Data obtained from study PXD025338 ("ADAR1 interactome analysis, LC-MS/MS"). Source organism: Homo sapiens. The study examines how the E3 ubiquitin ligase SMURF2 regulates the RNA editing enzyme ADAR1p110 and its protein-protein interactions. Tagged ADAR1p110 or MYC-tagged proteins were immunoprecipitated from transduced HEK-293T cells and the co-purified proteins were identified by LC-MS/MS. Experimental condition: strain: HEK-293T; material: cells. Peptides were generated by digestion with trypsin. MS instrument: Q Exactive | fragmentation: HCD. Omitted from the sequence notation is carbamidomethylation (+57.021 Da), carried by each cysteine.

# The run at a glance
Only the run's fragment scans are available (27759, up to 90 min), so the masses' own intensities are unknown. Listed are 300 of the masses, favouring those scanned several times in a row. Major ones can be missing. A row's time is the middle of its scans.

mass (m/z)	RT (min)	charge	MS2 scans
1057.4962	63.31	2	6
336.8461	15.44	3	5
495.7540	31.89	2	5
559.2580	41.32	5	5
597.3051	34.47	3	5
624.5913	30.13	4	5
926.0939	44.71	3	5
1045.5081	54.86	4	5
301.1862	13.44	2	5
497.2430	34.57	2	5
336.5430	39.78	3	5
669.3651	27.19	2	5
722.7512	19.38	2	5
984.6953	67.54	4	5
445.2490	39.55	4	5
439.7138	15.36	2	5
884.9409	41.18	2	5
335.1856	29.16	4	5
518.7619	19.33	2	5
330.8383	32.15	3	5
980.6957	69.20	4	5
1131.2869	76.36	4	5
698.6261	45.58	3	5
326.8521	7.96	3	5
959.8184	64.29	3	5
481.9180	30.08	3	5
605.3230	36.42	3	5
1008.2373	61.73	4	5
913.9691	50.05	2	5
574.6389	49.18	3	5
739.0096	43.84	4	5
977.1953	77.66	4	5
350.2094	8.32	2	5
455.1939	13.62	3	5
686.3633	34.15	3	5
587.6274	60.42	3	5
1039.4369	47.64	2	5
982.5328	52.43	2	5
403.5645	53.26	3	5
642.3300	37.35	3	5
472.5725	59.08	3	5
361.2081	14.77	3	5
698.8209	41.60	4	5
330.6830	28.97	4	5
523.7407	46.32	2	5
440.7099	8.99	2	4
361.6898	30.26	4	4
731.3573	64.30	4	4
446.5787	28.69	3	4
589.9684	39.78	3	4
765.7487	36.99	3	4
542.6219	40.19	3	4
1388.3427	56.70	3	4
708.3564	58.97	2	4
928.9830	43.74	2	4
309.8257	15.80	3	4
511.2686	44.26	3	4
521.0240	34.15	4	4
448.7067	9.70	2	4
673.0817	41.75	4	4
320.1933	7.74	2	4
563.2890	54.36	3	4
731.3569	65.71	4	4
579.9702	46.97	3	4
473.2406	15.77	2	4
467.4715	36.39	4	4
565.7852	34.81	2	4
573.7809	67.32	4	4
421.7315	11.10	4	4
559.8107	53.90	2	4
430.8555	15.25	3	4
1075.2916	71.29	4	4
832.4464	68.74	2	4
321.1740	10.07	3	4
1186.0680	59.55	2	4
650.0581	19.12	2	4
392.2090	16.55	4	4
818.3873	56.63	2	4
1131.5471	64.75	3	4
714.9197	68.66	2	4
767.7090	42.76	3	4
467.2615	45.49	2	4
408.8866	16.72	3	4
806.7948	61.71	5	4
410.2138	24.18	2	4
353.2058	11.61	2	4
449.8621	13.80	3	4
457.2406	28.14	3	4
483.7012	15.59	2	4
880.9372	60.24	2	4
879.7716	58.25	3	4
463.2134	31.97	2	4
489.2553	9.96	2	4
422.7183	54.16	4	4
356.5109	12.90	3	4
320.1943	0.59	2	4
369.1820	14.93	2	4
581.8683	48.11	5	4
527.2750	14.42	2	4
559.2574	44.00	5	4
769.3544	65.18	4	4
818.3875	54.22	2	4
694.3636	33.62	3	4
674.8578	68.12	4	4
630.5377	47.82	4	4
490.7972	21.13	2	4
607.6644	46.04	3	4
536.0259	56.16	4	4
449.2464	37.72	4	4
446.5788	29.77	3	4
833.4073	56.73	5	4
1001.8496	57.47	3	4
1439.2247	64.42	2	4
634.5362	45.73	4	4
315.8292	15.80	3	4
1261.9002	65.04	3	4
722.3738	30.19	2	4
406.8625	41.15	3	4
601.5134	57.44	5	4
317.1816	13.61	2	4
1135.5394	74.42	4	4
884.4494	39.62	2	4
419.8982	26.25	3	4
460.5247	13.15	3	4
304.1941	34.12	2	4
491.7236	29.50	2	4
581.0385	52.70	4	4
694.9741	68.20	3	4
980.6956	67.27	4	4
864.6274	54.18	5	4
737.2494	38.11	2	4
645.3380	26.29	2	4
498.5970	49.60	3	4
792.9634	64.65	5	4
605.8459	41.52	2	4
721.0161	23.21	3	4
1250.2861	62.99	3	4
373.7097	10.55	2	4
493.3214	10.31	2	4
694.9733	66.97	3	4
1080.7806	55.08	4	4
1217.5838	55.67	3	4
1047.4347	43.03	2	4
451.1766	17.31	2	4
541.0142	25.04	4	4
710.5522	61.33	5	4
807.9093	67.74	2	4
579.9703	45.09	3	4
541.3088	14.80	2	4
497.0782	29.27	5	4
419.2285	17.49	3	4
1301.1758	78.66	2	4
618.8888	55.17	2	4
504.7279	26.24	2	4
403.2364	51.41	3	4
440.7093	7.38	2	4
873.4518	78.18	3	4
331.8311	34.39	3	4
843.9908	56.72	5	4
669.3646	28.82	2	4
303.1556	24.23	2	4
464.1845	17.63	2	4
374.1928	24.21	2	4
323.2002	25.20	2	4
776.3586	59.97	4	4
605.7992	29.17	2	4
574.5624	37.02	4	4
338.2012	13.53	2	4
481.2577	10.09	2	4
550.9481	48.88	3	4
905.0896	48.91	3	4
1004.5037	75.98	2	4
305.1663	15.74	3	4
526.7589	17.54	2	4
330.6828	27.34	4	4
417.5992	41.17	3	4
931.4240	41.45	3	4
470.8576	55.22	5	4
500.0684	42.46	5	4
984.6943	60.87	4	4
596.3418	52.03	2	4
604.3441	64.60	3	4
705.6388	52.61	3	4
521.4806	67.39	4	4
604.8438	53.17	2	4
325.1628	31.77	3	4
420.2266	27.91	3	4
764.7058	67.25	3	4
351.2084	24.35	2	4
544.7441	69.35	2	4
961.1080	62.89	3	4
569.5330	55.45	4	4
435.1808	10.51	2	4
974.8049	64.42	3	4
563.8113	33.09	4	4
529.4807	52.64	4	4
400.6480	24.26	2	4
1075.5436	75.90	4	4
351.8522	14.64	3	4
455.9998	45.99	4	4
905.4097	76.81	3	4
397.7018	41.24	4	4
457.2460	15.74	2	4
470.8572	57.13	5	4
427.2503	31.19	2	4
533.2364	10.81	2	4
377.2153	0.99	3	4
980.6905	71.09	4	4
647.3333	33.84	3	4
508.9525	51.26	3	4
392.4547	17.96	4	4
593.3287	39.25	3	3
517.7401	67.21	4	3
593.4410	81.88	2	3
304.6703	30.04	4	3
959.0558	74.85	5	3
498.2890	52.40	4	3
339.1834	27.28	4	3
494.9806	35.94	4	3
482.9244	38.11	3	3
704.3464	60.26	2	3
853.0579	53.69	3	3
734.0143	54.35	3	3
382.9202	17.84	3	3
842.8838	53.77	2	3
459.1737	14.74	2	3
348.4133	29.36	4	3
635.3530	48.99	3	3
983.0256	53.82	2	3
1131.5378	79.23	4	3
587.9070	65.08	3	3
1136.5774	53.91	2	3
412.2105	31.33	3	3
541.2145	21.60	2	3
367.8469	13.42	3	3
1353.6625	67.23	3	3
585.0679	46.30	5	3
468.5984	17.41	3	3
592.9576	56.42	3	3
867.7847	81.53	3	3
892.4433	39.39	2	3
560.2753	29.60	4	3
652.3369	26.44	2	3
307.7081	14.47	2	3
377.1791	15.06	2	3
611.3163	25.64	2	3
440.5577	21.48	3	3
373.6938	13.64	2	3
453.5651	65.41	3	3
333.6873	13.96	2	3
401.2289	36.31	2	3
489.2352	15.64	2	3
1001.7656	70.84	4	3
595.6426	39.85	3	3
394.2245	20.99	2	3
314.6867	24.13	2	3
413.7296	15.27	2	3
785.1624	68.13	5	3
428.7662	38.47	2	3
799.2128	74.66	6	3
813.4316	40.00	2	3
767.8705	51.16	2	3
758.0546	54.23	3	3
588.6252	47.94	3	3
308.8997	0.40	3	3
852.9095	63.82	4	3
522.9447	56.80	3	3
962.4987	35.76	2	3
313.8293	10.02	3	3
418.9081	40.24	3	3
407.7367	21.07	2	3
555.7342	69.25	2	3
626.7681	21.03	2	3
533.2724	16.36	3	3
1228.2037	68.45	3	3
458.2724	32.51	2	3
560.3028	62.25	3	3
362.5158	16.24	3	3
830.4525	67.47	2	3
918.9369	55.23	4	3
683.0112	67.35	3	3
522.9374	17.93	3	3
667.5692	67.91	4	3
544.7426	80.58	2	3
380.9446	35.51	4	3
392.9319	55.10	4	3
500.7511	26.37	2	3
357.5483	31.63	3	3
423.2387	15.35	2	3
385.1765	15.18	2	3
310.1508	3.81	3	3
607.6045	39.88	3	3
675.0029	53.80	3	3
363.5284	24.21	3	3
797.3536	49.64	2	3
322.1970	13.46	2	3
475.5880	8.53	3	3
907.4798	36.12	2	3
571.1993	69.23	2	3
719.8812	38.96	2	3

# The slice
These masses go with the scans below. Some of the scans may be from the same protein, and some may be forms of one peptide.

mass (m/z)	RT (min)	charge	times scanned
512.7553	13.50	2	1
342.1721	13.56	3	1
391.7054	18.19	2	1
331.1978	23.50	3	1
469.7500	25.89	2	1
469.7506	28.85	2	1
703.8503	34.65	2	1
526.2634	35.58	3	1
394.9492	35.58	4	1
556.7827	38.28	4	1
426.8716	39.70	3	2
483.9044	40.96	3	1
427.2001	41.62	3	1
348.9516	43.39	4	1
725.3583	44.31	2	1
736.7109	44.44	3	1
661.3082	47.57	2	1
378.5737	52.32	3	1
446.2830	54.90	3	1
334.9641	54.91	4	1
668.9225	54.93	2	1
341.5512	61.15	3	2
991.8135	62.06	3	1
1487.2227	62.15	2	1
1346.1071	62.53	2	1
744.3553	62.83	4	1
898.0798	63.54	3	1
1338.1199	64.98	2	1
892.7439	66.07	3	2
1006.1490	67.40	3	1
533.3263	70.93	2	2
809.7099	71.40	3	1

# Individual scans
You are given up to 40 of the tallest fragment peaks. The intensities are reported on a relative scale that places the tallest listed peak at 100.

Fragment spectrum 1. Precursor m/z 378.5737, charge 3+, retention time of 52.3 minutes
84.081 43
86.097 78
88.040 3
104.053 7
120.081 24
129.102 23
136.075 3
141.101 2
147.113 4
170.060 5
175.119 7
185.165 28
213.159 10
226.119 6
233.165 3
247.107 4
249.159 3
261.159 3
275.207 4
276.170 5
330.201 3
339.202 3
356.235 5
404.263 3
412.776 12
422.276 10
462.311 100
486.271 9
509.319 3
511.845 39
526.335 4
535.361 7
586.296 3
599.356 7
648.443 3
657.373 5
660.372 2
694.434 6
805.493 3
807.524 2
Possible identities: none found

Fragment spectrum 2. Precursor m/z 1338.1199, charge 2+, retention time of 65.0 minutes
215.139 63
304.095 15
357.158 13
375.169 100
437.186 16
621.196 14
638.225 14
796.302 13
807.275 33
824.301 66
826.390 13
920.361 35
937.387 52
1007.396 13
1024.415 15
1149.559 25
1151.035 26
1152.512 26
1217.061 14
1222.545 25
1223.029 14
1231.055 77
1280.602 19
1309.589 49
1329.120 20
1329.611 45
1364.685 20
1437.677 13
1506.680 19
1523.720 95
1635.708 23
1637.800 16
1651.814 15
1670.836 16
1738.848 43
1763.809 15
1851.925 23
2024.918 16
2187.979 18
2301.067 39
Possible identities:
#1 DMGYGNWISKPQEEKNFYLCPV: 0.99
Source protein: Double-stranded RNA-specific adenosine deaminase (ADAR, P55265)
Marked peaks: 215.139 y2, 375.169 y3, 1523.720 y12, 1651.814 y13, 1738.848 y14, 1851.925 y15, 1280.602 y21++, 304.095 b3, 638.225 b6, 824.301 b7, 937.387 b8, 1024.415 b9, 1152.512 b10, 1506.680 b13, 1635.708 b14, 1763.809 b15, 2024.918 b17, 2187.979 b18, 2301.067 b19, 1151.035 b19++, 1231.055 b20++, 357.158 y3-H2O, 621.196 b6-NH3, 807.275 b7-NH3, 920.361 b8-NH3, 1007.396 b9-NH3, 1222.545 b20-NH3++, 796.302 a7, 1329.120 parent-H2O++, 1329.611 parent-NH3++, 437.186 YLC internal

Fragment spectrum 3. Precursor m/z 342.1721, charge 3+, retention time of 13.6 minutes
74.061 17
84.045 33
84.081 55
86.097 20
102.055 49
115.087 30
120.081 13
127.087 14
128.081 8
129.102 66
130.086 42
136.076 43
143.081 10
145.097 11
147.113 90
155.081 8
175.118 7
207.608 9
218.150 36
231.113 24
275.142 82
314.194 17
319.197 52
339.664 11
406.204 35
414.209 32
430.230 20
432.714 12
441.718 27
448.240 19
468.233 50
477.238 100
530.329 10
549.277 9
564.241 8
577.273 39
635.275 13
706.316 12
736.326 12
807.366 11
Possible identities:
#1 AARDYETAK: 0.99
Source protein: Double-stranded RNA-specific adenosine deaminase (ADAR, P55265)
Marked peaks: 147.113 y1, 74.061 y1++, 218.150 y2, 319.197 y3, 448.240 y4, 441.718 y7++, 477.238 y8++, 143.081 b2, 414.209 b4, 207.608 b4++, 577.273 b5, 706.316 b6, 807.366 b7, 129.102 y1-H2O, 130.086 y1-NH3, 430.230 y4-H2O, 432.714 y7-H2O++, 468.233 y8-H2O++, 115.087 a2, 549.277 a5, 564.241 RDYE internal, 84.045 imm(E-H2O), 84.081 imm(K-NH3), 102.055 imm(E), 136.076 imm(Y)

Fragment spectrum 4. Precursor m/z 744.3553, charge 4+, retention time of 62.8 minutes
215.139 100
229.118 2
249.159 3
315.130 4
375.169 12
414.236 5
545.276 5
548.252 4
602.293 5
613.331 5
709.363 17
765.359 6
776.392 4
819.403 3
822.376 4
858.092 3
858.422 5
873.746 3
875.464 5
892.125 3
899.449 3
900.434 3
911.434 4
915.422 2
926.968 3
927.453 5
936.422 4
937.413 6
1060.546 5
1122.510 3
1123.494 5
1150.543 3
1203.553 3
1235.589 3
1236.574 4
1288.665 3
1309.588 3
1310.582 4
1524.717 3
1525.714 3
Possible identities:
#1 GLKDMGYGNWISKPQEEKN(deam)FYLCPV: 0.65
#2 GLKDMGYGNWISKPQ(deam)EEKNFYLCPV: 0.15
#3 GLKDMGYGN(deam)WISKPQEEKNFYLCPV: 0.05
Source protein: Double-stranded RNA-specific adenosine deaminase (ADAR, P55265)
Marked peaks (best match): 215.139 y2, 375.169 y3, 1524.717 y12, 926.968 y15++, 414.236 b4, 545.276 b5, 602.293 b6, 765.359 b7, 822.376 b8, 936.422 b9, 1122.510 b10, 1235.589 b11, 1525.714 y12 isotope

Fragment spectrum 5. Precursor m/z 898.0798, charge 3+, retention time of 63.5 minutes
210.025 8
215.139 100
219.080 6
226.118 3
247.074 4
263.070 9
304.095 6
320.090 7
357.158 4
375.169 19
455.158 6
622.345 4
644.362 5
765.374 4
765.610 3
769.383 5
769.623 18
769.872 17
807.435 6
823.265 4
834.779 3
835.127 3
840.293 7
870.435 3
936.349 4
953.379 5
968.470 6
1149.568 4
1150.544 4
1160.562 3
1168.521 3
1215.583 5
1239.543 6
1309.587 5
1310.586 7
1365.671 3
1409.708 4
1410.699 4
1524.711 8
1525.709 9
Relative to scan 2, this peptide measures about 16.99 Da heavier. The peaks in common include scan 2's y2 and y3. Moved by the same mass, divided by the ion's charge: scan 2's b20++ to 1239.543.
Possible identities:
#1 DM(ox)GYGNWISKPQEEKN(deam)FYLCPV: 0.60
#2 DM(ox)GYGNWISKPQ(deam)EEKNFYLCPV: 0.10
Source protein: Double-stranded RNA-specific adenosine deaminase (ADAR, P55265), if the peptide is right
Marked peaks (best match): 215.139 y2, 375.169 y3, 1524.711 y12, 870.435 y14++, 1215.583 y20++, 263.070 b2, 320.090 b3, 840.293 b7, 953.379 b8, 1168.521 b10, 1239.543 b20++, 357.158 y3-H2O, 823.265 b7-NH3, 936.349 b8-NH3, 226.118 PQ internal, 1525.709 y12 isotope

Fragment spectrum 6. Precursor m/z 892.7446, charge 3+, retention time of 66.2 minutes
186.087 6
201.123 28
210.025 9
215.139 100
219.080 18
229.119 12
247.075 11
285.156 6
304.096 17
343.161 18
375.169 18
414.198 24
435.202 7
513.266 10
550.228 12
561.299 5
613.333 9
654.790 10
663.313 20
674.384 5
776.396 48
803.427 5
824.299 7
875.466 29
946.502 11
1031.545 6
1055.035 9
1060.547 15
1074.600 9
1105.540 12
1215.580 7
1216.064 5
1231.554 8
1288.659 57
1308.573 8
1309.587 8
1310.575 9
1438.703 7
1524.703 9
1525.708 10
Against scan 2, the neutral mass is about 0.99 Da heavier. The peaks in common include scan 2's b3, b7, y2 and y3. Shifted by that mass: that scan's y12 to 1524.703.
Possible identities:
#1 DMGYGNWISKPQEEKN(deam)FYLCPV: 0.70
#2 DMGYGNWISKPQ(deam)EEKNFYLCPV: 0.15
Source protein: Double-stranded RNA-specific adenosine deaminase (ADAR, P55265)
Marked peaks (best match): 215.139 y2, 375.169 y3, 1524.703 y12, 1105.540 y18++, 1215.580 y20++, 247.075 b2, 304.096 b3, 824.299 b7, 219.080 a2, 1525.708 y12 isotope

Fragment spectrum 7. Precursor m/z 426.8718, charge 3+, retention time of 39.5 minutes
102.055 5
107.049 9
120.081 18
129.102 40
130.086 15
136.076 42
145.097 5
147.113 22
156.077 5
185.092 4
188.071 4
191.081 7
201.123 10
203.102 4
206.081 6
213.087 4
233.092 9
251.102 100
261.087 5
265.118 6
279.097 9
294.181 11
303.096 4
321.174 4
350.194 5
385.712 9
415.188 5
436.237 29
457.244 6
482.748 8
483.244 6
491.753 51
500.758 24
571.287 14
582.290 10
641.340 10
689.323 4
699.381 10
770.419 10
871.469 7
Possible identities:
#1 DYETAKNYFK: 0.99
Source protein: Double-stranded RNA-specific adenosine deaminase (ADAR, P55265)
Marked peaks: 147.113 y1, 294.181 y2, 457.244 y3, 571.287 y4, 699.381 y5, 350.194 y5++, 770.419 y6, 385.712 y6++, 871.469 y7, 436.237 y7++, 500.758 y8++, 582.290 y9++, 279.097 b2, 129.102 y1-H2O, 130.086 y1-NH3, 491.753 y8-H2O++, 261.087 b2-H2O, 251.102 a2, 102.055 imm(E), 120.081 imm(F), 136.076 imm(Y)

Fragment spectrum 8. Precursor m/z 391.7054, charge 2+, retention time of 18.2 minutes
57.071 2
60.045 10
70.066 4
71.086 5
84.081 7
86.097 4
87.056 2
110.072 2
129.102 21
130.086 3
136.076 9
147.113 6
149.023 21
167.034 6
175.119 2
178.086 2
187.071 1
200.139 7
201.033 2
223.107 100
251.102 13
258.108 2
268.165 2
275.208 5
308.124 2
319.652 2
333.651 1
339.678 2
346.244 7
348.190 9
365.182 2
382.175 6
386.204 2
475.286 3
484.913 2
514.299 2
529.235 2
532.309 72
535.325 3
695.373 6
Possible identities:
#1 SYGEAKK: 0.99
Source protein: Double-stranded RNA-specific adenosine deaminase (ADAR, P55265)
Marked peaks: 147.113 y1, 275.208 y2, 346.244 y3, 475.286 y4, 532.309 y5, 695.373 y6, 348.190 y6++, 251.102 b2, 308.124 b3, 129.102 y1-H2O, 130.086 y1-NH3, 514.299 y5-H2O, 339.678 y6-NH3++, 60.045 a1, 223.107 a2, 187.071 GE internal, 200.139 AK internal, 258.108 GEA internal, 386.204 GEAK internal, 84.081 imm(K-NH3), 136.076 imm(Y)

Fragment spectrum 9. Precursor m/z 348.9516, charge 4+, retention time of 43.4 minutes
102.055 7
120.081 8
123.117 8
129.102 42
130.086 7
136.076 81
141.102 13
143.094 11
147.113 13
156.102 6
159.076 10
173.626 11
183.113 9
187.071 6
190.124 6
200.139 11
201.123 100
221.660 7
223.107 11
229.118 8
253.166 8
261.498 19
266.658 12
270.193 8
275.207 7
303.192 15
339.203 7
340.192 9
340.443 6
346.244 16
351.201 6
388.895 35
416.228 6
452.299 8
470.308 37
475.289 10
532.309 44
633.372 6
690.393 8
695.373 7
Compared with scan 8, this peptide measures about 610.38 Da heavier. The peaks in common include that scan's y1, y2, y3, y4, y5 and y6.
Possible identities:
#1 DLLRLSYGEAKK: 0.99
Source protein: Double-stranded RNA-specific adenosine deaminase (ADAR, P55265)
Marked peaks: 147.113 y1, 275.207 y2, 346.244 y3, 173.626 y3++, 475.289 y4, 532.309 y5, 266.658 y5++, 695.373 y6, 351.201 y9+++, 388.895 y10+++, 229.118 b2, 416.228 b11+++, 129.102 y1-H2O, 130.086 y1-NH3, 201.123 a2, 159.076 GE-CO internal, 187.071 GE internal, 200.139 AK internal, 270.193 LR internal, 470.308 LRLS internal, 102.055 imm(E), 136.076 imm(Y)

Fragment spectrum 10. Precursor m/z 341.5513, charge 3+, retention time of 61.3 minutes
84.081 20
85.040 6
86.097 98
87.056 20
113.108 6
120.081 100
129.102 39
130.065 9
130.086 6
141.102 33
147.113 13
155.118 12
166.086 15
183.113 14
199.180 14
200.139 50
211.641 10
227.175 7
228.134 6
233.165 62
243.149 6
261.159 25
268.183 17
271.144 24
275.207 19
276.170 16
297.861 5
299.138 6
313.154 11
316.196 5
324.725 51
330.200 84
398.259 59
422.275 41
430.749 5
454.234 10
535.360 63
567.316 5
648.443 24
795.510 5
Possible identities:
#1 NIFLLFKK: 0.99
Source protein: Double-stranded RNA-specific adenosine deaminase (ADAR, P55265)
Marked peaks: 147.113 y1, 275.207 y2, 422.275 y3, 211.641 y3++, 535.360 y4, 268.183 y4++, 648.443 y5, 324.725 y5++, 795.510 y6, 398.259 y6++, 228.134 b2, 129.102 y1-H2O, 130.086 y1-NH3, 87.056 a1, 200.139 a2, 199.180 LL-CO internal, 227.175 LL internal, 233.165 IF-CO internal, 261.159 IF internal, 276.170 FK internal, 84.081 imm(K-NH3), 86.097 imm(L/I), 120.081 imm(F)

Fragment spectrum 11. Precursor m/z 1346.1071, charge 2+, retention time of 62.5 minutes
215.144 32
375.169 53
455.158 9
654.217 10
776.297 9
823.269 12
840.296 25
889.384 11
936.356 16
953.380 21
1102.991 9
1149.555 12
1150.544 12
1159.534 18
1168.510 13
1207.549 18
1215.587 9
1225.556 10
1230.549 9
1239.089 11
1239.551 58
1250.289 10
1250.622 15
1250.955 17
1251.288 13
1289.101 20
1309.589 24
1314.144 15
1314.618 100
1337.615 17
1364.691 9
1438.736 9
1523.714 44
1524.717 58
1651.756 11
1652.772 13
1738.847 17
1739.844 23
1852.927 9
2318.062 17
Relative to scan 2, the neutral mass is about 15.97 Da heavier. Recurring here: that scan's y3, y12 and y14. Shifted by that mass: that scan's b8 to 953.380, b10 to 1168.510.
Possible identities:
#1 DM(ox)GYGNWISKPQEEKNFYLCPV: 0.60
Source protein: Double-stranded RNA-specific adenosine deaminase (ADAR, P55265), if the peptide is right
Marked peaks: 375.169 y3, 1523.714 y12, 1738.847 y14, 654.217 b6, 840.296 b7, 953.380 b8, 1168.510 b10, 776.297 b7-CH4SO, 823.269 b7-NH3, 889.384 b8-CH4SO, 936.356 b8-NH3, 1524.717 y12 isotope, 1739.844 y14 isotope

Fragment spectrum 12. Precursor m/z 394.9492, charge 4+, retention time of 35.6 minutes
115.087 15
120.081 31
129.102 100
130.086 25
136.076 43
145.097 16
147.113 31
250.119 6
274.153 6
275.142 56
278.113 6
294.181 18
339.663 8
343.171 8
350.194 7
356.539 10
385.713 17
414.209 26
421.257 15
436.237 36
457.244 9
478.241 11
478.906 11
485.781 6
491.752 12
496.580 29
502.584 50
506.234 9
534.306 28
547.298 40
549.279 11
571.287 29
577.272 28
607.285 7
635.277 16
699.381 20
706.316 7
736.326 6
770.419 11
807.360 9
Against scan 7, the neutral mass is about 298.17 Da heavier. Shared peaks include scan 7's y2, y3, y4, y5, y5++, y6, y6++ and y7++. Moved by the same mass: that scan's b2 to 577.272 (b5 here).
Possible identities:
#1 AARDYETAKNYFK: 0.99
Source protein: Double-stranded RNA-specific adenosine deaminase (ADAR, P55265)
Marked peaks: 147.113 y1, 294.181 y2, 457.244 y3, 571.287 y4, 699.381 y5, 350.194 y5++, 770.419 y6, 385.713 y6++, 436.237 y7++, 478.906 y11+++, 502.584 y12+++, 414.209 b4, 577.272 b5, 706.316 b6, 807.360 b7, 129.102 y1-H2O, 130.086 y1-NH3, 491.752 y8-H2O++, 115.087 a2, 549.279 a5, 250.119 NY-CO internal, 278.113 NY internal, 343.171 ARD internal, 506.234 ARDY internal, 120.081 imm(F), 136.076 imm(Y)

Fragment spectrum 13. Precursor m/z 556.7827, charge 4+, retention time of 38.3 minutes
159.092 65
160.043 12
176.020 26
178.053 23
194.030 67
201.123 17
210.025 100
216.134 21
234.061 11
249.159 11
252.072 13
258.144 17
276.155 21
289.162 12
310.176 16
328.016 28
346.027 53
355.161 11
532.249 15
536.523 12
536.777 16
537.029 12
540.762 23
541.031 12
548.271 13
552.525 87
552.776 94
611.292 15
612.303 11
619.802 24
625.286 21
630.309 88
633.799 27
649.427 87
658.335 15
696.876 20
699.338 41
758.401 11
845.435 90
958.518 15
Possible identities:
#1 KGLKDM(ox)GYGNWISKPQEEK: 0.90
Source protein: Double-stranded RNA-specific adenosine deaminase (ADAR, P55265)
Marked peaks: 276.155 y2, 630.309 y5, 758.401 y6, 845.435 y7, 958.518 y8, 658.335 y11++, 699.338 y18+++, 540.762 b10++, 633.799 b11++, 258.144 y2-H2O, 612.303 y5-H2O, 532.249 b10-NH3++, 625.286 b11-NH3++, 552.525 parent-NH3++++, 201.123 IS internal, 216.134 SK internal, 355.161 PQE internal, 159.092 imm(W), 552.776 parent-NH3++++ isotope

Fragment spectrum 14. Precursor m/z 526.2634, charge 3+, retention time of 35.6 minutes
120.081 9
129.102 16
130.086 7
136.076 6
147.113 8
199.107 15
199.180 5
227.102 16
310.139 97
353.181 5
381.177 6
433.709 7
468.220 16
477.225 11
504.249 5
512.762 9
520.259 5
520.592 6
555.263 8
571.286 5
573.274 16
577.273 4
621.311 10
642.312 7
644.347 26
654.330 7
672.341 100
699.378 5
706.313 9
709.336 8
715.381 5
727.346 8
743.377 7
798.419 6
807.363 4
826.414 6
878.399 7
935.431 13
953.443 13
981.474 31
The same neutral mass as scan 12, in a different charge state and at about the same time. Recurring here: scan 12's b5, b6, b7, y1, y4 and y5.
Possible identities:
#1 AARDYETAKNYFK: 0.99
Source protein: Double-stranded RNA-specific adenosine deaminase (ADAR, P55265)
Marked peaks: 147.113 y1, 571.286 y4, 699.378 y5, 577.273 b5, 706.313 b6, 807.363 b7, 878.399 b8, 129.102 y1-H2O, 130.086 y1-NH3, 709.336 y11-NH3++, 520.259 parent-H2O+++, 520.592 parent-NH3+++, 120.081 imm(F), 136.076 imm(Y)

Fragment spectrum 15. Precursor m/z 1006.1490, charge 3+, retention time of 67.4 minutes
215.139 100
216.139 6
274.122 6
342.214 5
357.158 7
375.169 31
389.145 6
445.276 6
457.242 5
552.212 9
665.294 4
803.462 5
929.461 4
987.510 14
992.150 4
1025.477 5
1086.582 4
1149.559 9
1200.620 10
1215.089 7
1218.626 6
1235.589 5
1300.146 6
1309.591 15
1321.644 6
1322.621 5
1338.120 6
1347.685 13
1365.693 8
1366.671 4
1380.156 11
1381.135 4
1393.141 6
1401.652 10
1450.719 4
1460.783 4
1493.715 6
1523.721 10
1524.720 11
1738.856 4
Possible identities:
#1 GLK(carb)DMGYGNWISKPQEEKNFYLCPV: 0.25
#2 (carb)-GLKDMGYGNWISKPQEEKNFYLCPV: 0.10
Source protein: Double-stranded RNA-specific adenosine deaminase (ADAR, P55265), if the peptide is right
Marked peaks (best match): 215.139 y2, 375.169 y3, 1523.721 y12, 1738.856 y14, 1215.089 y20++, 1338.120 y22++, 342.214 b3, 457.242 b4, 1493.715 b13, 1321.644 b22++, 1401.652 b23++, 357.158 y3-H2O, 1393.141 b23-NH3++, 274.122 LC internal, 1524.720 y12 isotope

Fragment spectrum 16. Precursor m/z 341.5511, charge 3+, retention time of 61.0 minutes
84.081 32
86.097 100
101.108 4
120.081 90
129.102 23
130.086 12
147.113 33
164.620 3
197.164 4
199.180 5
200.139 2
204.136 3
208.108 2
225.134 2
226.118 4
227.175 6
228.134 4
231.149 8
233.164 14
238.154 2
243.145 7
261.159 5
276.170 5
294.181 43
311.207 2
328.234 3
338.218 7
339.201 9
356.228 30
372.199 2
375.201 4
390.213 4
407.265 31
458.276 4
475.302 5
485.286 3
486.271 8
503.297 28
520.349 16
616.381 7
Possible identities:
#1 KNIFLLFK: 0.99
Source protein: Double-stranded RNA-specific adenosine deaminase (ADAR, P55265)
Marked peaks: 147.113 y1, 294.181 y2, 407.265 y3, 204.136 y3++, 520.349 y4, 243.145 b2, 356.228 b3, 503.297 b4, 616.381 b5, 129.102 y1-H2O, 130.086 y1-NH3, 276.170 y2-H2O, 225.134 b2-H2O, 226.118 b2-NH3, 338.218 b3-H2O, 339.201 b3-NH3, 485.286 b4-H2O, 486.271 b4-NH3, 101.108 a1, 328.234 a3, 475.302 a4, 199.180 LL-CO internal, 200.139 NI-CO internal, 227.175 LL internal, 228.134 NI internal, 233.164 IF-CO internal, 261.159 IF internal, 375.201 NIF internal, 84.081 imm(K-NH3), 86.097 imm(L/I), 120.081 imm(F)

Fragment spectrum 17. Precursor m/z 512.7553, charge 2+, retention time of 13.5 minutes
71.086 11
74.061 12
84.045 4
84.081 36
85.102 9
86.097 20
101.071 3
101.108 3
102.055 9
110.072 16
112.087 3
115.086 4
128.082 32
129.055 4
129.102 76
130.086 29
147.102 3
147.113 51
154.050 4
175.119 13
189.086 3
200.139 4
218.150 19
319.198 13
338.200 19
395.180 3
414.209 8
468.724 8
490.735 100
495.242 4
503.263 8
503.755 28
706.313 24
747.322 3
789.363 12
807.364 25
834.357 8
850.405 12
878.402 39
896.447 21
The same neutral mass as scan 3, at another charge and at about the same time. Recurring here: scan 3's b4, b6, b7, y1, y2 and y3.
Possible identities:
#1 AARDYETAK: 0.98
Source protein: Double-stranded RNA-specific adenosine deaminase (ADAR, P55265)
Marked peaks: 147.113 y1, 218.150 y2, 319.198 y3, 414.209 b4, 706.313 b6, 807.364 b7, 878.402 b8, 129.102 y1-H2O, 130.086 y1-NH3, 200.139 y2-H2O, 468.724 y8-NH3++, 395.180 b7-H2O++, 115.086 a2, 850.405 a8, 503.755 parent-H2O++, 74.061 imm(T), 84.045 imm(E-H2O), 84.081 imm(K-NH3), 101.108 imm(K), 102.055 imm(E), 112.087 imm(R-NH3)

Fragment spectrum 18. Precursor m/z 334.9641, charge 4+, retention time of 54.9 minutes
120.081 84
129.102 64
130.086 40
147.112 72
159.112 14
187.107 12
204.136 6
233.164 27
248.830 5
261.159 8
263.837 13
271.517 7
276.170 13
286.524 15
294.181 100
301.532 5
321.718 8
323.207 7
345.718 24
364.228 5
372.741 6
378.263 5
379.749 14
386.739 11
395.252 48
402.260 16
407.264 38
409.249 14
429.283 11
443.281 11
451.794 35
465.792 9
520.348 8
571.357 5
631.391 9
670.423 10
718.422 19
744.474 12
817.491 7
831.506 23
Relative to scan 16, the neutral mass is about 314.20 Da heavier. The peaks in common include that scan's y1, y2, y3, y3++ and y4. Shifted by that mass: that scan's b3 to 670.423 (b6 here), b4 to 817.491 (b7 here).
Possible identities:
#1 VSKKNIFLLFK: 0.99
Source protein: Double-stranded RNA-specific adenosine deaminase (ADAR, P55265)
Marked peaks: 147.112 y1, 294.181 y2, 407.264 y3, 204.136 y3++, 520.348 y4, 187.107 b2, 670.423 b6, 817.491 b7, 409.249 b7++, 465.792 b8++, 129.102 y1-H2O, 130.086 y1-NH3, 276.170 y2-H2O, 159.112 a2, 233.164 IF-CO internal, 261.159 IF internal, 120.081 imm(F)

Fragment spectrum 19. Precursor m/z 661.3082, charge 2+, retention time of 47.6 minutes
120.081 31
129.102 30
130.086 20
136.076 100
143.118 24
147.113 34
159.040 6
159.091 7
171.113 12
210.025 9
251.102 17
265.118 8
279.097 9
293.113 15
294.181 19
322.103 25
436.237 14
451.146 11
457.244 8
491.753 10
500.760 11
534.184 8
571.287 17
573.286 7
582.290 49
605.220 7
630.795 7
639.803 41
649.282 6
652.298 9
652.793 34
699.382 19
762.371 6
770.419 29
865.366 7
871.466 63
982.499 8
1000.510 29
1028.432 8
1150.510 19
Compared with scan 7, the neutral mass is about 43.01 Da heavier. The peaks in common include that scan's y3, y4, y5, y6, y7, y7++, y8++ and y9++. Shifted by that mass: scan 7's b2 to 322.103.
Possible identities:
#1 (carb)-DYETAKNYFK: 0.90
Source protein: Double-stranded RNA-specific adenosine deaminase (ADAR, P55265)
Marked peaks: 147.113 y1, 294.181 y2, 457.244 y3, 571.287 y4, 699.382 y5, 770.419 y6, 871.466 y7, 436.237 y7++, 1000.510 y8, 500.760 y8++, 582.290 y9++, 159.040 b1, 322.103 b2, 451.146 b3, 865.366 b7, 1028.432 b8, 129.102 y1-H2O, 130.086 y1-NH3, 982.499 y8-H2O, 491.753 y8-H2O++, 573.286 y9-H2O++, 534.184 b4-H2O, 605.220 b5-H2O, 652.298 parent-H2O++, 652.793 parent-NH3++, 265.118 YE-CO internal, 293.113 YE internal, 120.081 imm(F), 136.076 imm(Y)

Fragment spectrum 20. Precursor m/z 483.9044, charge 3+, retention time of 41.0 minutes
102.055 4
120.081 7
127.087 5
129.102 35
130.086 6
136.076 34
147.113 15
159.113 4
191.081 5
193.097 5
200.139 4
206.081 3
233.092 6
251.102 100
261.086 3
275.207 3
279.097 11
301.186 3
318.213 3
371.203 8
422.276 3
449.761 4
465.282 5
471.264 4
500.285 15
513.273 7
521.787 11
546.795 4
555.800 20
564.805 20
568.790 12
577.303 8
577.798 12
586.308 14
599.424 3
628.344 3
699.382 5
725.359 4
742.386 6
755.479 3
Compared with scan 7, this peptide measures about 171.10 Da heavier. Recurring here: scan 7's b2 and y1. Shifted by that mass, divided by the ion's charge: scan 7's y2 to 465.282 (y3 here), y3 to 628.344 (y4 here), y4 to 742.386 (y5 here), y6++ to 471.264 (y7++ here), y7++ to 521.787 (y8++ here).
Possible identities:
#1 DYETAKNYFK(carb)K: 0.90
Source protein: Double-stranded RNA-specific adenosine deaminase (ADAR, P55265)
Marked peaks: 147.113 y1, 318.213 y2, 465.282 y3, 628.344 y4, 742.386 y5, 471.264 y7++, 521.787 y8++, 586.308 y9++, 279.097 b2, 129.102 y1-H2O, 130.086 y1-NH3, 301.186 y2-NH3, 725.359 y5-NH3, 513.273 y8-NH3++, 577.303 y9-H2O++, 577.798 y9-NH3++, 261.086 b2-H2O, 251.102 a2, 200.139 AK internal, 102.055 imm(E), 120.081 imm(F), 136.076 imm(Y)

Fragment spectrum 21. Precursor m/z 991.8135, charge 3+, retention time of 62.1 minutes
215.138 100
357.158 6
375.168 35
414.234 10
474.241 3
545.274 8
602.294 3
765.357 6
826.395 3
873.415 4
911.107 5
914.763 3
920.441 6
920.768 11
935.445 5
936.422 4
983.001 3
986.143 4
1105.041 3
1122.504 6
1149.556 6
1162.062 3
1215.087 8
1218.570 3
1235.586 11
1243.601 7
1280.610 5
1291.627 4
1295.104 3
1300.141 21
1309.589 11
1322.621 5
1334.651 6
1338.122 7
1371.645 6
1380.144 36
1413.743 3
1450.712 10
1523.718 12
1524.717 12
Relative to scan 2, this peptide measures about 298.19 Da heavier. Shared peaks include that scan's y2, y3, y12 and y21++. Shifted by that mass: scan 2's b3 to 602.294 (b6 here), b6 to 936.422 (b9 here), b7 to 1122.504 (b10 here), b8 to 1235.586 (b11 here), b9 to 1322.621 (b12 here).
Possible identities:
#1 GLKDMGYGNWISKPQEEKNFYLCPV: 0.99
Source protein: Double-stranded RNA-specific adenosine deaminase (ADAR, P55265)
Marked peaks: 215.138 y2, 375.168 y3, 1523.718 y12, 1105.041 y18++, 1215.087 y20++, 1280.610 y21++, 1338.122 y22++, 414.234 b4, 545.274 b5, 602.294 b6, 765.357 b7, 936.422 b9, 1122.504 b10, 1235.586 b11, 1322.621 b12, 1450.712 b13, 1162.062 b20++, 1243.601 b21++, 1300.141 b22++, 1380.144 b23++, 357.158 y3-H2O, 1218.570 b11-NH3, 1291.627 b22-NH3++, 1371.645 b23-NH3++, 986.143 parent-NH3+++, 1524.717 y12 isotope

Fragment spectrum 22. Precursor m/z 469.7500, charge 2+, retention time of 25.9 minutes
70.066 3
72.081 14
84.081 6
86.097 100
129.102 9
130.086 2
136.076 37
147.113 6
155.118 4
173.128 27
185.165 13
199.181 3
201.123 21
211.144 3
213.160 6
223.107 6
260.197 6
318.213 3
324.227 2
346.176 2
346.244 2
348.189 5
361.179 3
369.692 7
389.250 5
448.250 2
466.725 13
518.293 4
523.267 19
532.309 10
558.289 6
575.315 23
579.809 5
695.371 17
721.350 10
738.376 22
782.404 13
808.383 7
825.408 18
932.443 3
Possible identities:
#1 LSYGEAK(carb)K: 0.90
Source protein: Double-stranded RNA-specific adenosine deaminase (ADAR, P55265)
Marked peaks: 147.113 y1, 318.213 y2, 389.250 y3, 518.293 y4, 575.315 y5, 738.376 y6, 369.692 y6++, 825.408 y7, 201.123 b2, 129.102 y1-H2O, 130.086 y1-NH3, 558.289 y5-NH3, 721.350 y6-NH3, 361.179 y6-NH3++, 808.383 y7-NH3, 346.176 b3-H2O, 173.128 a2, 84.081 imm(K-NH3), 86.097 imm(L/I), 136.076 imm(Y)

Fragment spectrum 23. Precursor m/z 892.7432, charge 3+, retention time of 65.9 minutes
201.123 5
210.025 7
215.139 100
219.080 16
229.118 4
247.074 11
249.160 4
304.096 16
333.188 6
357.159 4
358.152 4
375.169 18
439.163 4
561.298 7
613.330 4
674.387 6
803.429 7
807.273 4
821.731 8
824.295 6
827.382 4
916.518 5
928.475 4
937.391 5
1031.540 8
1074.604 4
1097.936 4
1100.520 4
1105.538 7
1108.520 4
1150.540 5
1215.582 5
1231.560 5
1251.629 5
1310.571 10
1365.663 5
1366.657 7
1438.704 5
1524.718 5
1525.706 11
Compared with scan 2, the neutral mass is about 0.98 Da heavier. Shared peaks include scan 2's b3, b7, b8, y2 and y3. Moved by the same mass, divided by the ion's charge: that scan's b20++ to 1231.560, y12 to 1524.718.
Possible identities:
#1 DMGYGNWISKPQEEKN(deam)FYLCPV: 0.65
#2 DMGYGNWISKPQ(deam)EEKNFYLCPV: 0.15
Source protein: Double-stranded RNA-specific adenosine deaminase (ADAR, P55265), if the peptide is right
Marked peaks (best match): 215.139 y2, 375.169 y3, 1524.718 y12, 1105.538 y18++, 1215.582 y20++, 247.074 b2, 304.096 b3, 824.295 b7, 937.391 b8, 1231.560 b20++, 357.159 y3-H2O, 807.273 b7-NH3, 219.080 a2, 201.123 IS internal, 358.152 GNW internal

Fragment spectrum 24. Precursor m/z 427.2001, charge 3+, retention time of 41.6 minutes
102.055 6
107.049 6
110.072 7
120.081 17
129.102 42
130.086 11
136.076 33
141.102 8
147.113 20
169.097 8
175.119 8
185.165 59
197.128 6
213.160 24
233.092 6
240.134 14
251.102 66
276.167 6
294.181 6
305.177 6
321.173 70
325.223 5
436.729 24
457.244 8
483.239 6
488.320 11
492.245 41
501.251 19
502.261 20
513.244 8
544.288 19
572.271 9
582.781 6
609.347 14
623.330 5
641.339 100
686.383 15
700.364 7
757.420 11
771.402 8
Compared with scan 7, the neutral mass is about 0.98 Da heavier. The peaks in common include scan 7's y1, y2 and y3. Shifted by that mass, divided by the ion's charge: that scan's y4 to 572.271, y5 to 700.364, y6 to 771.402, y7++ to 436.729, y8++ to 501.251.
Possible identities:
#1 DYETAKN(deam)YFK: 0.99
Source protein: Double-stranded RNA-specific adenosine deaminase (ADAR, P55265)
Marked peaks: 147.113 y1, 294.181 y2, 457.244 y3, 572.271 y4, 700.364 y5, 771.402 y6, 436.729 y7++, 501.251 y8++, 582.781 y9++, 129.102 y1-H2O, 130.086 y1-NH3, 492.245 y8-H2O++, 251.102 a2, 102.055 imm(E), 120.081 imm(F), 136.076 imm(Y)

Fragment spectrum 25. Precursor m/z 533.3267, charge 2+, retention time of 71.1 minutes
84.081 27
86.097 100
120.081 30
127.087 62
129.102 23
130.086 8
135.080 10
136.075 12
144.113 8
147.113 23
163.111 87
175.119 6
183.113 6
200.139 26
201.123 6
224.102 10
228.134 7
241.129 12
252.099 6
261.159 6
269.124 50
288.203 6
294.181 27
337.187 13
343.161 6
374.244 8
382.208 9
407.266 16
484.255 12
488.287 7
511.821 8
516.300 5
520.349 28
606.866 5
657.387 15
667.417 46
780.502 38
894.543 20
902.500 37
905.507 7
Against scan 16, the neutral mass is about 43.01 Da heavier. Shared peaks include scan 16's y1, y2, y3 and y4.
Possible identities:
#1 K(carb)NIFLLFK: 0.85
Source protein: Double-stranded RNA-specific adenosine deaminase (ADAR, P55265)
Marked peaks: 147.113 y1, 294.181 y2, 407.266 y3, 520.349 y4, 667.417 y5, 780.502 y6, 894.543 y7, 129.102 y1-H2O, 130.086 y1-NH3, 269.124 b2-NH3, 382.208 b3-NH3, 144.113 a1, 200.139 NI-CO internal, 228.134 NI internal, 261.159 IF internal, 374.244 IFL internal, 488.287 NIFL internal, 84.081 imm(K-NH3), 86.097 imm(L/I), 120.081 imm(F)

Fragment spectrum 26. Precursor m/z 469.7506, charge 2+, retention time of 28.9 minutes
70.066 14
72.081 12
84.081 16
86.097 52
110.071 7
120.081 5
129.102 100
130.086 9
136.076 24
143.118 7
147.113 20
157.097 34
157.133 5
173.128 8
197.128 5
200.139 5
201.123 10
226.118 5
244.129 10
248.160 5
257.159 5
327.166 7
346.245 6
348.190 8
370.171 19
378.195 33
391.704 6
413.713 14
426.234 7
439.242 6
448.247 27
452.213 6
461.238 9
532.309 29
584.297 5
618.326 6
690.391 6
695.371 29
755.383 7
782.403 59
Relative to scan 8, the neutral mass is about 156.09 Da heavier. Recurring here: that scan's y1, y3, y5, y6 and y6++.
Possible identities:
#1 (carb)-LSYGEAKK: 0.85
Source protein: Double-stranded RNA-specific adenosine deaminase (ADAR, P55265)
Marked peaks: 147.113 y1, 346.245 y3, 532.309 y5, 695.371 y6, 348.190 y6++, 782.403 y7, 391.704 y7++, 157.097 b1, 244.129 b2, 130.086 y1-NH3, 226.118 b2-H2O, 129.102 a1, 461.238 parent-NH3++, 200.139 AK internal, 84.081 imm(K-NH3), 86.097 imm(L/I), 136.076 imm(Y)

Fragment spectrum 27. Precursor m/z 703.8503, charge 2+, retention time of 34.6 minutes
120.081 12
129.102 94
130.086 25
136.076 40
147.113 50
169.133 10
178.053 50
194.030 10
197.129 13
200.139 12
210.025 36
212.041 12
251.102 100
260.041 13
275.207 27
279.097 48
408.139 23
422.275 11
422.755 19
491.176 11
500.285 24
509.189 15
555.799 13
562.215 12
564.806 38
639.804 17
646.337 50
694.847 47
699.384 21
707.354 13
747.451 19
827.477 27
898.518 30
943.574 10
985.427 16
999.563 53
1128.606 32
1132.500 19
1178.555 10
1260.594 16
Compared with scan 20, this peptide measures about 43.01 Da lighter. Recurring here: that scan's b2 and y1. Shifted by that mass, divided by the ion's charge: scan 20's y2 to 275.207, y3 to 422.275, y5 to 699.384, y8++ to 500.285, y9++ to 564.806.
Possible identities:
#1 DYETAKNYFKK: 0.99
Source protein: Double-stranded RNA-specific adenosine deaminase (ADAR, P55265)
Marked peaks: 147.113 y1, 275.207 y2, 422.275 y3, 699.384 y5, 827.477 y6, 898.518 y7, 999.563 y8, 500.285 y8++, 1128.606 y9, 564.806 y9++, 646.337 y10++, 279.097 b2, 408.139 b3, 509.189 b4, 985.427 b8, 1132.500 b9, 1260.594 b10, 129.102 y1-H2O, 130.086 y1-NH3, 555.799 y9-H2O++, 491.176 b4-H2O, 562.215 b5-H2O, 251.102 a2, 694.847 parent-H2O++, 200.139 AK internal, 120.081 imm(F), 136.076 imm(Y)

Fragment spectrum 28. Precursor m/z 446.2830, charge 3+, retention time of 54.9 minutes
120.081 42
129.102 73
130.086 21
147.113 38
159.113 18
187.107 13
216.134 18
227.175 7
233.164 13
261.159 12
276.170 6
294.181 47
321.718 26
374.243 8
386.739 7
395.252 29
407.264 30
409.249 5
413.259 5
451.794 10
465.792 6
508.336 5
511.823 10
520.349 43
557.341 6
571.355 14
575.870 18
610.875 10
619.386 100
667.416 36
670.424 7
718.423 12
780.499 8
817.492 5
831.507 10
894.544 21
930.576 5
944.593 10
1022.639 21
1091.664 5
The same neutral mass as scan 18, at another charge and at about the same time. Shared peaks include scan 18's b6, b7, b7++, b8++, y1, y2, y3 and y4.
Possible identities:
#1 VSKKNIFLLFK: 0.99
Source protein: Double-stranded RNA-specific adenosine deaminase (ADAR, P55265)
Marked peaks: 147.113 y1, 294.181 y2, 407.264 y3, 520.349 y4, 667.416 y5, 780.499 y6, 894.544 y7, 1022.639 y8, 511.823 y8++, 575.870 y9++, 619.386 y10++, 413.259 y10+++, 187.107 b2, 557.341 b5, 670.424 b6, 817.492 b7, 409.249 b7++, 930.576 b8, 465.792 b8++, 129.102 y1-H2O, 130.086 y1-NH3, 276.170 y2-H2O, 610.875 y10-NH3++, 159.113 a2, 216.134 SK internal, 227.175 LL internal, 233.164 IF-CO internal, 261.159 IF internal, 374.243 IFL internal, 120.081 imm(F)

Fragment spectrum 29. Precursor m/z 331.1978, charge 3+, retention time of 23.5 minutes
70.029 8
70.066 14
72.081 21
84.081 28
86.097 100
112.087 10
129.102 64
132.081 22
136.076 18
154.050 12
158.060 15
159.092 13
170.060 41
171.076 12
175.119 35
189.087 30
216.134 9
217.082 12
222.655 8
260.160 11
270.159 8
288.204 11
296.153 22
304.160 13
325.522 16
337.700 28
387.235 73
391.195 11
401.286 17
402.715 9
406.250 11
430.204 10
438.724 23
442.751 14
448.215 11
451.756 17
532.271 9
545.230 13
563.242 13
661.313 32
Possible identities:
#1 YRRDLLR: 0.50
Source protein: Double-stranded RNA-specific adenosine deaminase (ADAR, P55265), if the peptide is right
Marked peaks: 175.119 y1, 288.204 y2, 401.286 y3, 296.153 b4++, 406.250 y6-NH3++, 325.522 parent-NH3+++, 86.097 imm(L/I), 112.087 imm(R-NH3), 136.076 imm(Y)

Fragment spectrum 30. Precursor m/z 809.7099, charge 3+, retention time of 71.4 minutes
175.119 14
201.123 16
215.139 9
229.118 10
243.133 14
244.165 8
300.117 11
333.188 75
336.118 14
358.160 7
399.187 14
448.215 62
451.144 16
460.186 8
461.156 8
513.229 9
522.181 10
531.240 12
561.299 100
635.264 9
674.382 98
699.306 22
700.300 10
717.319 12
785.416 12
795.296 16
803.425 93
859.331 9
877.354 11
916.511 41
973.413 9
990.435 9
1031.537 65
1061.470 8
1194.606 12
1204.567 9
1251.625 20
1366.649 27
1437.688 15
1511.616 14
Possible identities:
#1 ETSVNWCLADGYDLEILDGTR: 0.99
Source protein: Double-stranded RNA-specific adenosine deaminase (ADAR, P55265)
Marked peaks: 175.119 y1, 333.188 y3, 448.215 y4, 561.299 y5, 674.382 y6, 803.425 y7, 916.511 y8, 1031.537 y9, 1194.606 y10, 1251.625 y11, 1366.649 y12, 1437.688 y13, 531.240 b5, 717.319 b6, 877.354 b7, 990.435 b8, 1061.470 b9, 1511.616 b13, 785.416 y7-H2O, 300.117 b3-H2O, 399.187 b4-H2O, 513.229 b5-H2O, 699.306 b6-H2O, 700.300 b6-NH3, 973.413 b8-NH3, 201.123 DL-CO internal, 215.139 LE-CO internal, 229.118 DL internal, 243.133 LE internal, 336.118 DGY internal, 358.160 DLE internal, 451.144 DGYD internal, 460.186 CLAD internal

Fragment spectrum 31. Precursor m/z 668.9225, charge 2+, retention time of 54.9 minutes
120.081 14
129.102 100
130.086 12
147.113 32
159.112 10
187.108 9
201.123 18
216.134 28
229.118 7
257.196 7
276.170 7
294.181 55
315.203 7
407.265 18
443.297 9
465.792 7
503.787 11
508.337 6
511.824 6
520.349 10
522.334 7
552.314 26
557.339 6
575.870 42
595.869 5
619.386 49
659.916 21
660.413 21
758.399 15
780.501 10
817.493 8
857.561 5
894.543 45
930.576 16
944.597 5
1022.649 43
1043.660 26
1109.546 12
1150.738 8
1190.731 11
The same neutral mass as scan 18, in a different charge state and at about the same time. Shared peaks include that scan's b2, b7, b8++, y1, y2, y3 and y4.
Possible identities:
#1 VSKKNIFLLFK: 0.99
Source protein: Double-stranded RNA-specific adenosine deaminase (ADAR, P55265)
Marked peaks: 147.113 y1, 294.181 y2, 407.265 y3, 520.349 y4, 780.501 y6, 894.543 y7, 511.824 y8++, 1150.738 y9, 575.870 y9++, 619.386 y10++, 187.108 b2, 315.203 b3, 443.297 b4, 557.339 b5, 817.493 b7, 930.576 b8, 465.792 b8++, 1043.660 b9, 522.334 b9++, 1190.731 b10, 595.869 b10++, 129.102 y1-H2O, 130.086 y1-NH3, 276.170 y2-H2O, 159.112 a2, 659.916 parent-H2O++, 660.413 parent-NH3++, 216.134 SK internal, 257.196 KK internal, 120.081 imm(F)

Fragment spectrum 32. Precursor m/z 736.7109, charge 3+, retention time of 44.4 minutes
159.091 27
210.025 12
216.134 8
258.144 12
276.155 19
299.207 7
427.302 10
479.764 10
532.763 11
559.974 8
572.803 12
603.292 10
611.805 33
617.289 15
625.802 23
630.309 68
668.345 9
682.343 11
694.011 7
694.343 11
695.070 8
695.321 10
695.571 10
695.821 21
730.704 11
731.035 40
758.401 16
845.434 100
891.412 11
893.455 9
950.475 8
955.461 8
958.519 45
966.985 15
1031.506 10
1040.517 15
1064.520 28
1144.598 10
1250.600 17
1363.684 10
Against scan 13, this peptide measures about 15.99 Da lighter. Recurring here: that scan's y2, y5, y6, y7 and y8. Moved by the same mass, divided by the ion's charge: scan 13's b10++ to 532.763, b11++ to 625.802, y18+++ to 694.011.
Possible identities:
#1 KGLKDMGYGNWISKPQEEK: 0.99
Source protein: Double-stranded RNA-specific adenosine deaminase (ADAR, P55265)
Marked peaks: 276.155 y2, 630.309 y5, 758.401 y6, 845.434 y7, 958.519 y8, 479.764 y8++, 1144.598 y9, 572.803 y9++, 891.412 y15++, 955.461 y16++, 1040.517 y18++, 694.011 y18+++, 299.207 b3, 427.302 b4, 893.455 b8, 950.475 b9, 1064.520 b10, 532.763 b10++, 1250.600 b11, 625.802 b11++, 1363.684 b12, 682.343 b12++, 966.985 b17++, 1031.506 b18++, 258.144 y2-H2O, 617.289 b11-NH3++, 730.704 parent-H2O+++, 731.035 parent-NH3+++, 216.134 SK internal, 159.091 imm(W), 694.343 y18+++ isotope

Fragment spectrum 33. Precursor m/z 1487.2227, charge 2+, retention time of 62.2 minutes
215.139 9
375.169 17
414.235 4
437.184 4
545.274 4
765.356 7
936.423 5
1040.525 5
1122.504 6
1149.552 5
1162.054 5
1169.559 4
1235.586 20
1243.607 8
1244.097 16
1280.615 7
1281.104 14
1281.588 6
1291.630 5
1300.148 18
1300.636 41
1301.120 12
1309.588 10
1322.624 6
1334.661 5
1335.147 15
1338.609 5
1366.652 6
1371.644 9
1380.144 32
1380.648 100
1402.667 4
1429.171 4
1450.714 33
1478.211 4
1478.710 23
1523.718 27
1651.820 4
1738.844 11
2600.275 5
Same neutral mass as scan 21, in a different charge state and at about the same time. Shared peaks include that scan's b20++, b21++, b22++, b23++, y2, y3, y12 and y21++.
Possible identities:
#1 GLKDMGYGNWISKPQEEKNFYLCPV: 0.99
Source protein: Double-stranded RNA-specific adenosine deaminase (ADAR, P55265)
Marked peaks: 215.139 y2, 375.169 y3, 1040.525 y8, 1169.559 y9, 1523.718 y12, 1651.820 y13, 1738.844 y14, 1280.615 y21++, 414.235 b4, 545.274 b5, 765.356 b7, 936.423 b9, 1122.504 b10, 1235.586 b11, 1322.624 b12, 1450.714 b13, 1162.054 b20++, 1243.607 b21++, 1300.148 b22++, 1380.144 b23++, 1281.588 y10-NH3, 1291.630 b22-NH3++, 1371.644 b23-NH3++, 1478.211 parent-H2O++, 1478.710 parent-NH3++, 437.184 YLC internal, 1380.648 b23++ isotope

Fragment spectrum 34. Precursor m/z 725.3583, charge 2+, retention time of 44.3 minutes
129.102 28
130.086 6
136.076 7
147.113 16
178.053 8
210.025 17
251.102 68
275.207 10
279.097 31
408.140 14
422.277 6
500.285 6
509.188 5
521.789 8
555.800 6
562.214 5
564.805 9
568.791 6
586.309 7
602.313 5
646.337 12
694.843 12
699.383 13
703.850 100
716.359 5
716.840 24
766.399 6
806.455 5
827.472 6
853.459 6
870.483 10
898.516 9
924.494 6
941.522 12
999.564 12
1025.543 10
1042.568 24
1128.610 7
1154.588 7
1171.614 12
The same neutral mass as scan 20, in a different charge state, but 3 min later. A modification may sit on another residue here, which would move the fragments between the two sites. The peaks in common include that scan's b2, y1, y8++ and y9++.
Possible identities:
#1 DYETAK(carb)NYFKK: 0.90
Source protein: Double-stranded RNA-specific adenosine deaminase (ADAR, P55265)
Marked peaks: 147.113 y1, 275.207 y2, 422.277 y3, 699.383 y5, 870.483 y6, 941.522 y7, 1042.568 y8, 521.789 y8++, 1171.614 y9, 586.309 y9++, 279.097 b2, 408.140 b3, 509.188 b4, 129.102 y1-H2O, 130.086 y1-NH3, 853.459 y6-NH3, 924.494 y7-NH3, 1025.543 y8-NH3, 1154.588 y9-NH3, 562.214 b5-H2O, 251.102 a2, 716.840 parent-NH3++, 136.076 imm(Y)

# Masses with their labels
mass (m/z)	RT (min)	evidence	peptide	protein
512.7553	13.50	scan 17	AARDYETAK	ADAR
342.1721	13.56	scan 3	AARDYETAK	ADAR
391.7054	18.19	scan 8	SYGEAKK	ADAR
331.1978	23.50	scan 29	YRRDLLR (only a guess)	ADAR, if the peptide is right
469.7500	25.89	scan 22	LSYGEAK(carb)K	ADAR
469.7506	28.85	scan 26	(carb)-LSYGEAKK	ADAR
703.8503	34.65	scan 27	DYETAKNYFKK	ADAR
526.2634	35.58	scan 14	AARDYETAKNYFK	ADAR
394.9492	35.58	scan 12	AARDYETAKNYFK	ADAR
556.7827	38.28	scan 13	KGLKDM(ox)GYGNWISKPQEEK	ADAR
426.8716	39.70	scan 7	DYETAKNYFK	ADAR
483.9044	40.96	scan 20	DYETAKNYFK(carb)K	ADAR
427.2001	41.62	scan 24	DYETAKN(deam)YFK	ADAR
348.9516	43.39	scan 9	DLLRLSYGEAKK	ADAR
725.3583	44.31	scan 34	DYETAK(carb)NYFKK	ADAR
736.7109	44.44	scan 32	KGLKDMGYGNWISKPQEEK	ADAR
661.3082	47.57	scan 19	(carb)-DYETAKNYFK	ADAR
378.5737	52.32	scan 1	unassigned	-
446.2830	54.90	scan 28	VSKKNIFLLFK	ADAR
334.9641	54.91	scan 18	VSKKNIFLLFK	ADAR
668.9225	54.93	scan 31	VSKKNIFLLFK	ADAR
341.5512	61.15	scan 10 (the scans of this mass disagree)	NIFLLFKK	ADAR
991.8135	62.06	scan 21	GLKDMGYGNWISKPQEEKNFYLCPV	ADAR
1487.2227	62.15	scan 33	GLKDMGYGNWISKPQEEKNFYLCPV	ADAR
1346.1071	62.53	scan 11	DM(ox)GYGNWISKPQEEKNFYLCPV (uncertain)	ADAR, if the peptide is right
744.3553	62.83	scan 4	GLKDMGYGNWISKPQEEKN(deam)FYLCPV (site uncertain)	ADAR
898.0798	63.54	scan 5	DM(ox)GYGNWISKPQEEKN(deam)FYLCPV (uncertain)	ADAR, if the peptide is right
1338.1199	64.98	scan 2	DMGYGNWISKPQEEKNFYLCPV	ADAR
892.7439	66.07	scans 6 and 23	DMGYGNWISKPQEEKN(deam)FYLCPV (site uncertain)	ADAR
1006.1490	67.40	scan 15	GLK(carb)DMGYGNWISKPQEEKNFYLCPV (only a guess)	ADAR, if the peptide is right
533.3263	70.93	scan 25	K(carb)NIFLLFK	ADAR
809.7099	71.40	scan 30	ETSVNWCLADGYDLEILDGTR	ADAR

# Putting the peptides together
- Scans 2, 3, 4, 6, 7, 8, 9, 10, 12, 13, 14, 16, 17, 18, 19, 20, 21, 22, 24, 25, 26, 27, 28, 30, 31, 32, 33 and 34: 14 peptides of Double-stranded RNA-specific adenosine deaminase (ADAR, P55265). These scans cover residues 1123-1143, 1156-1167 and 1176-1226 of its 1226 residues. Scans 5, 11, 15, 23 and 29 may belong here too.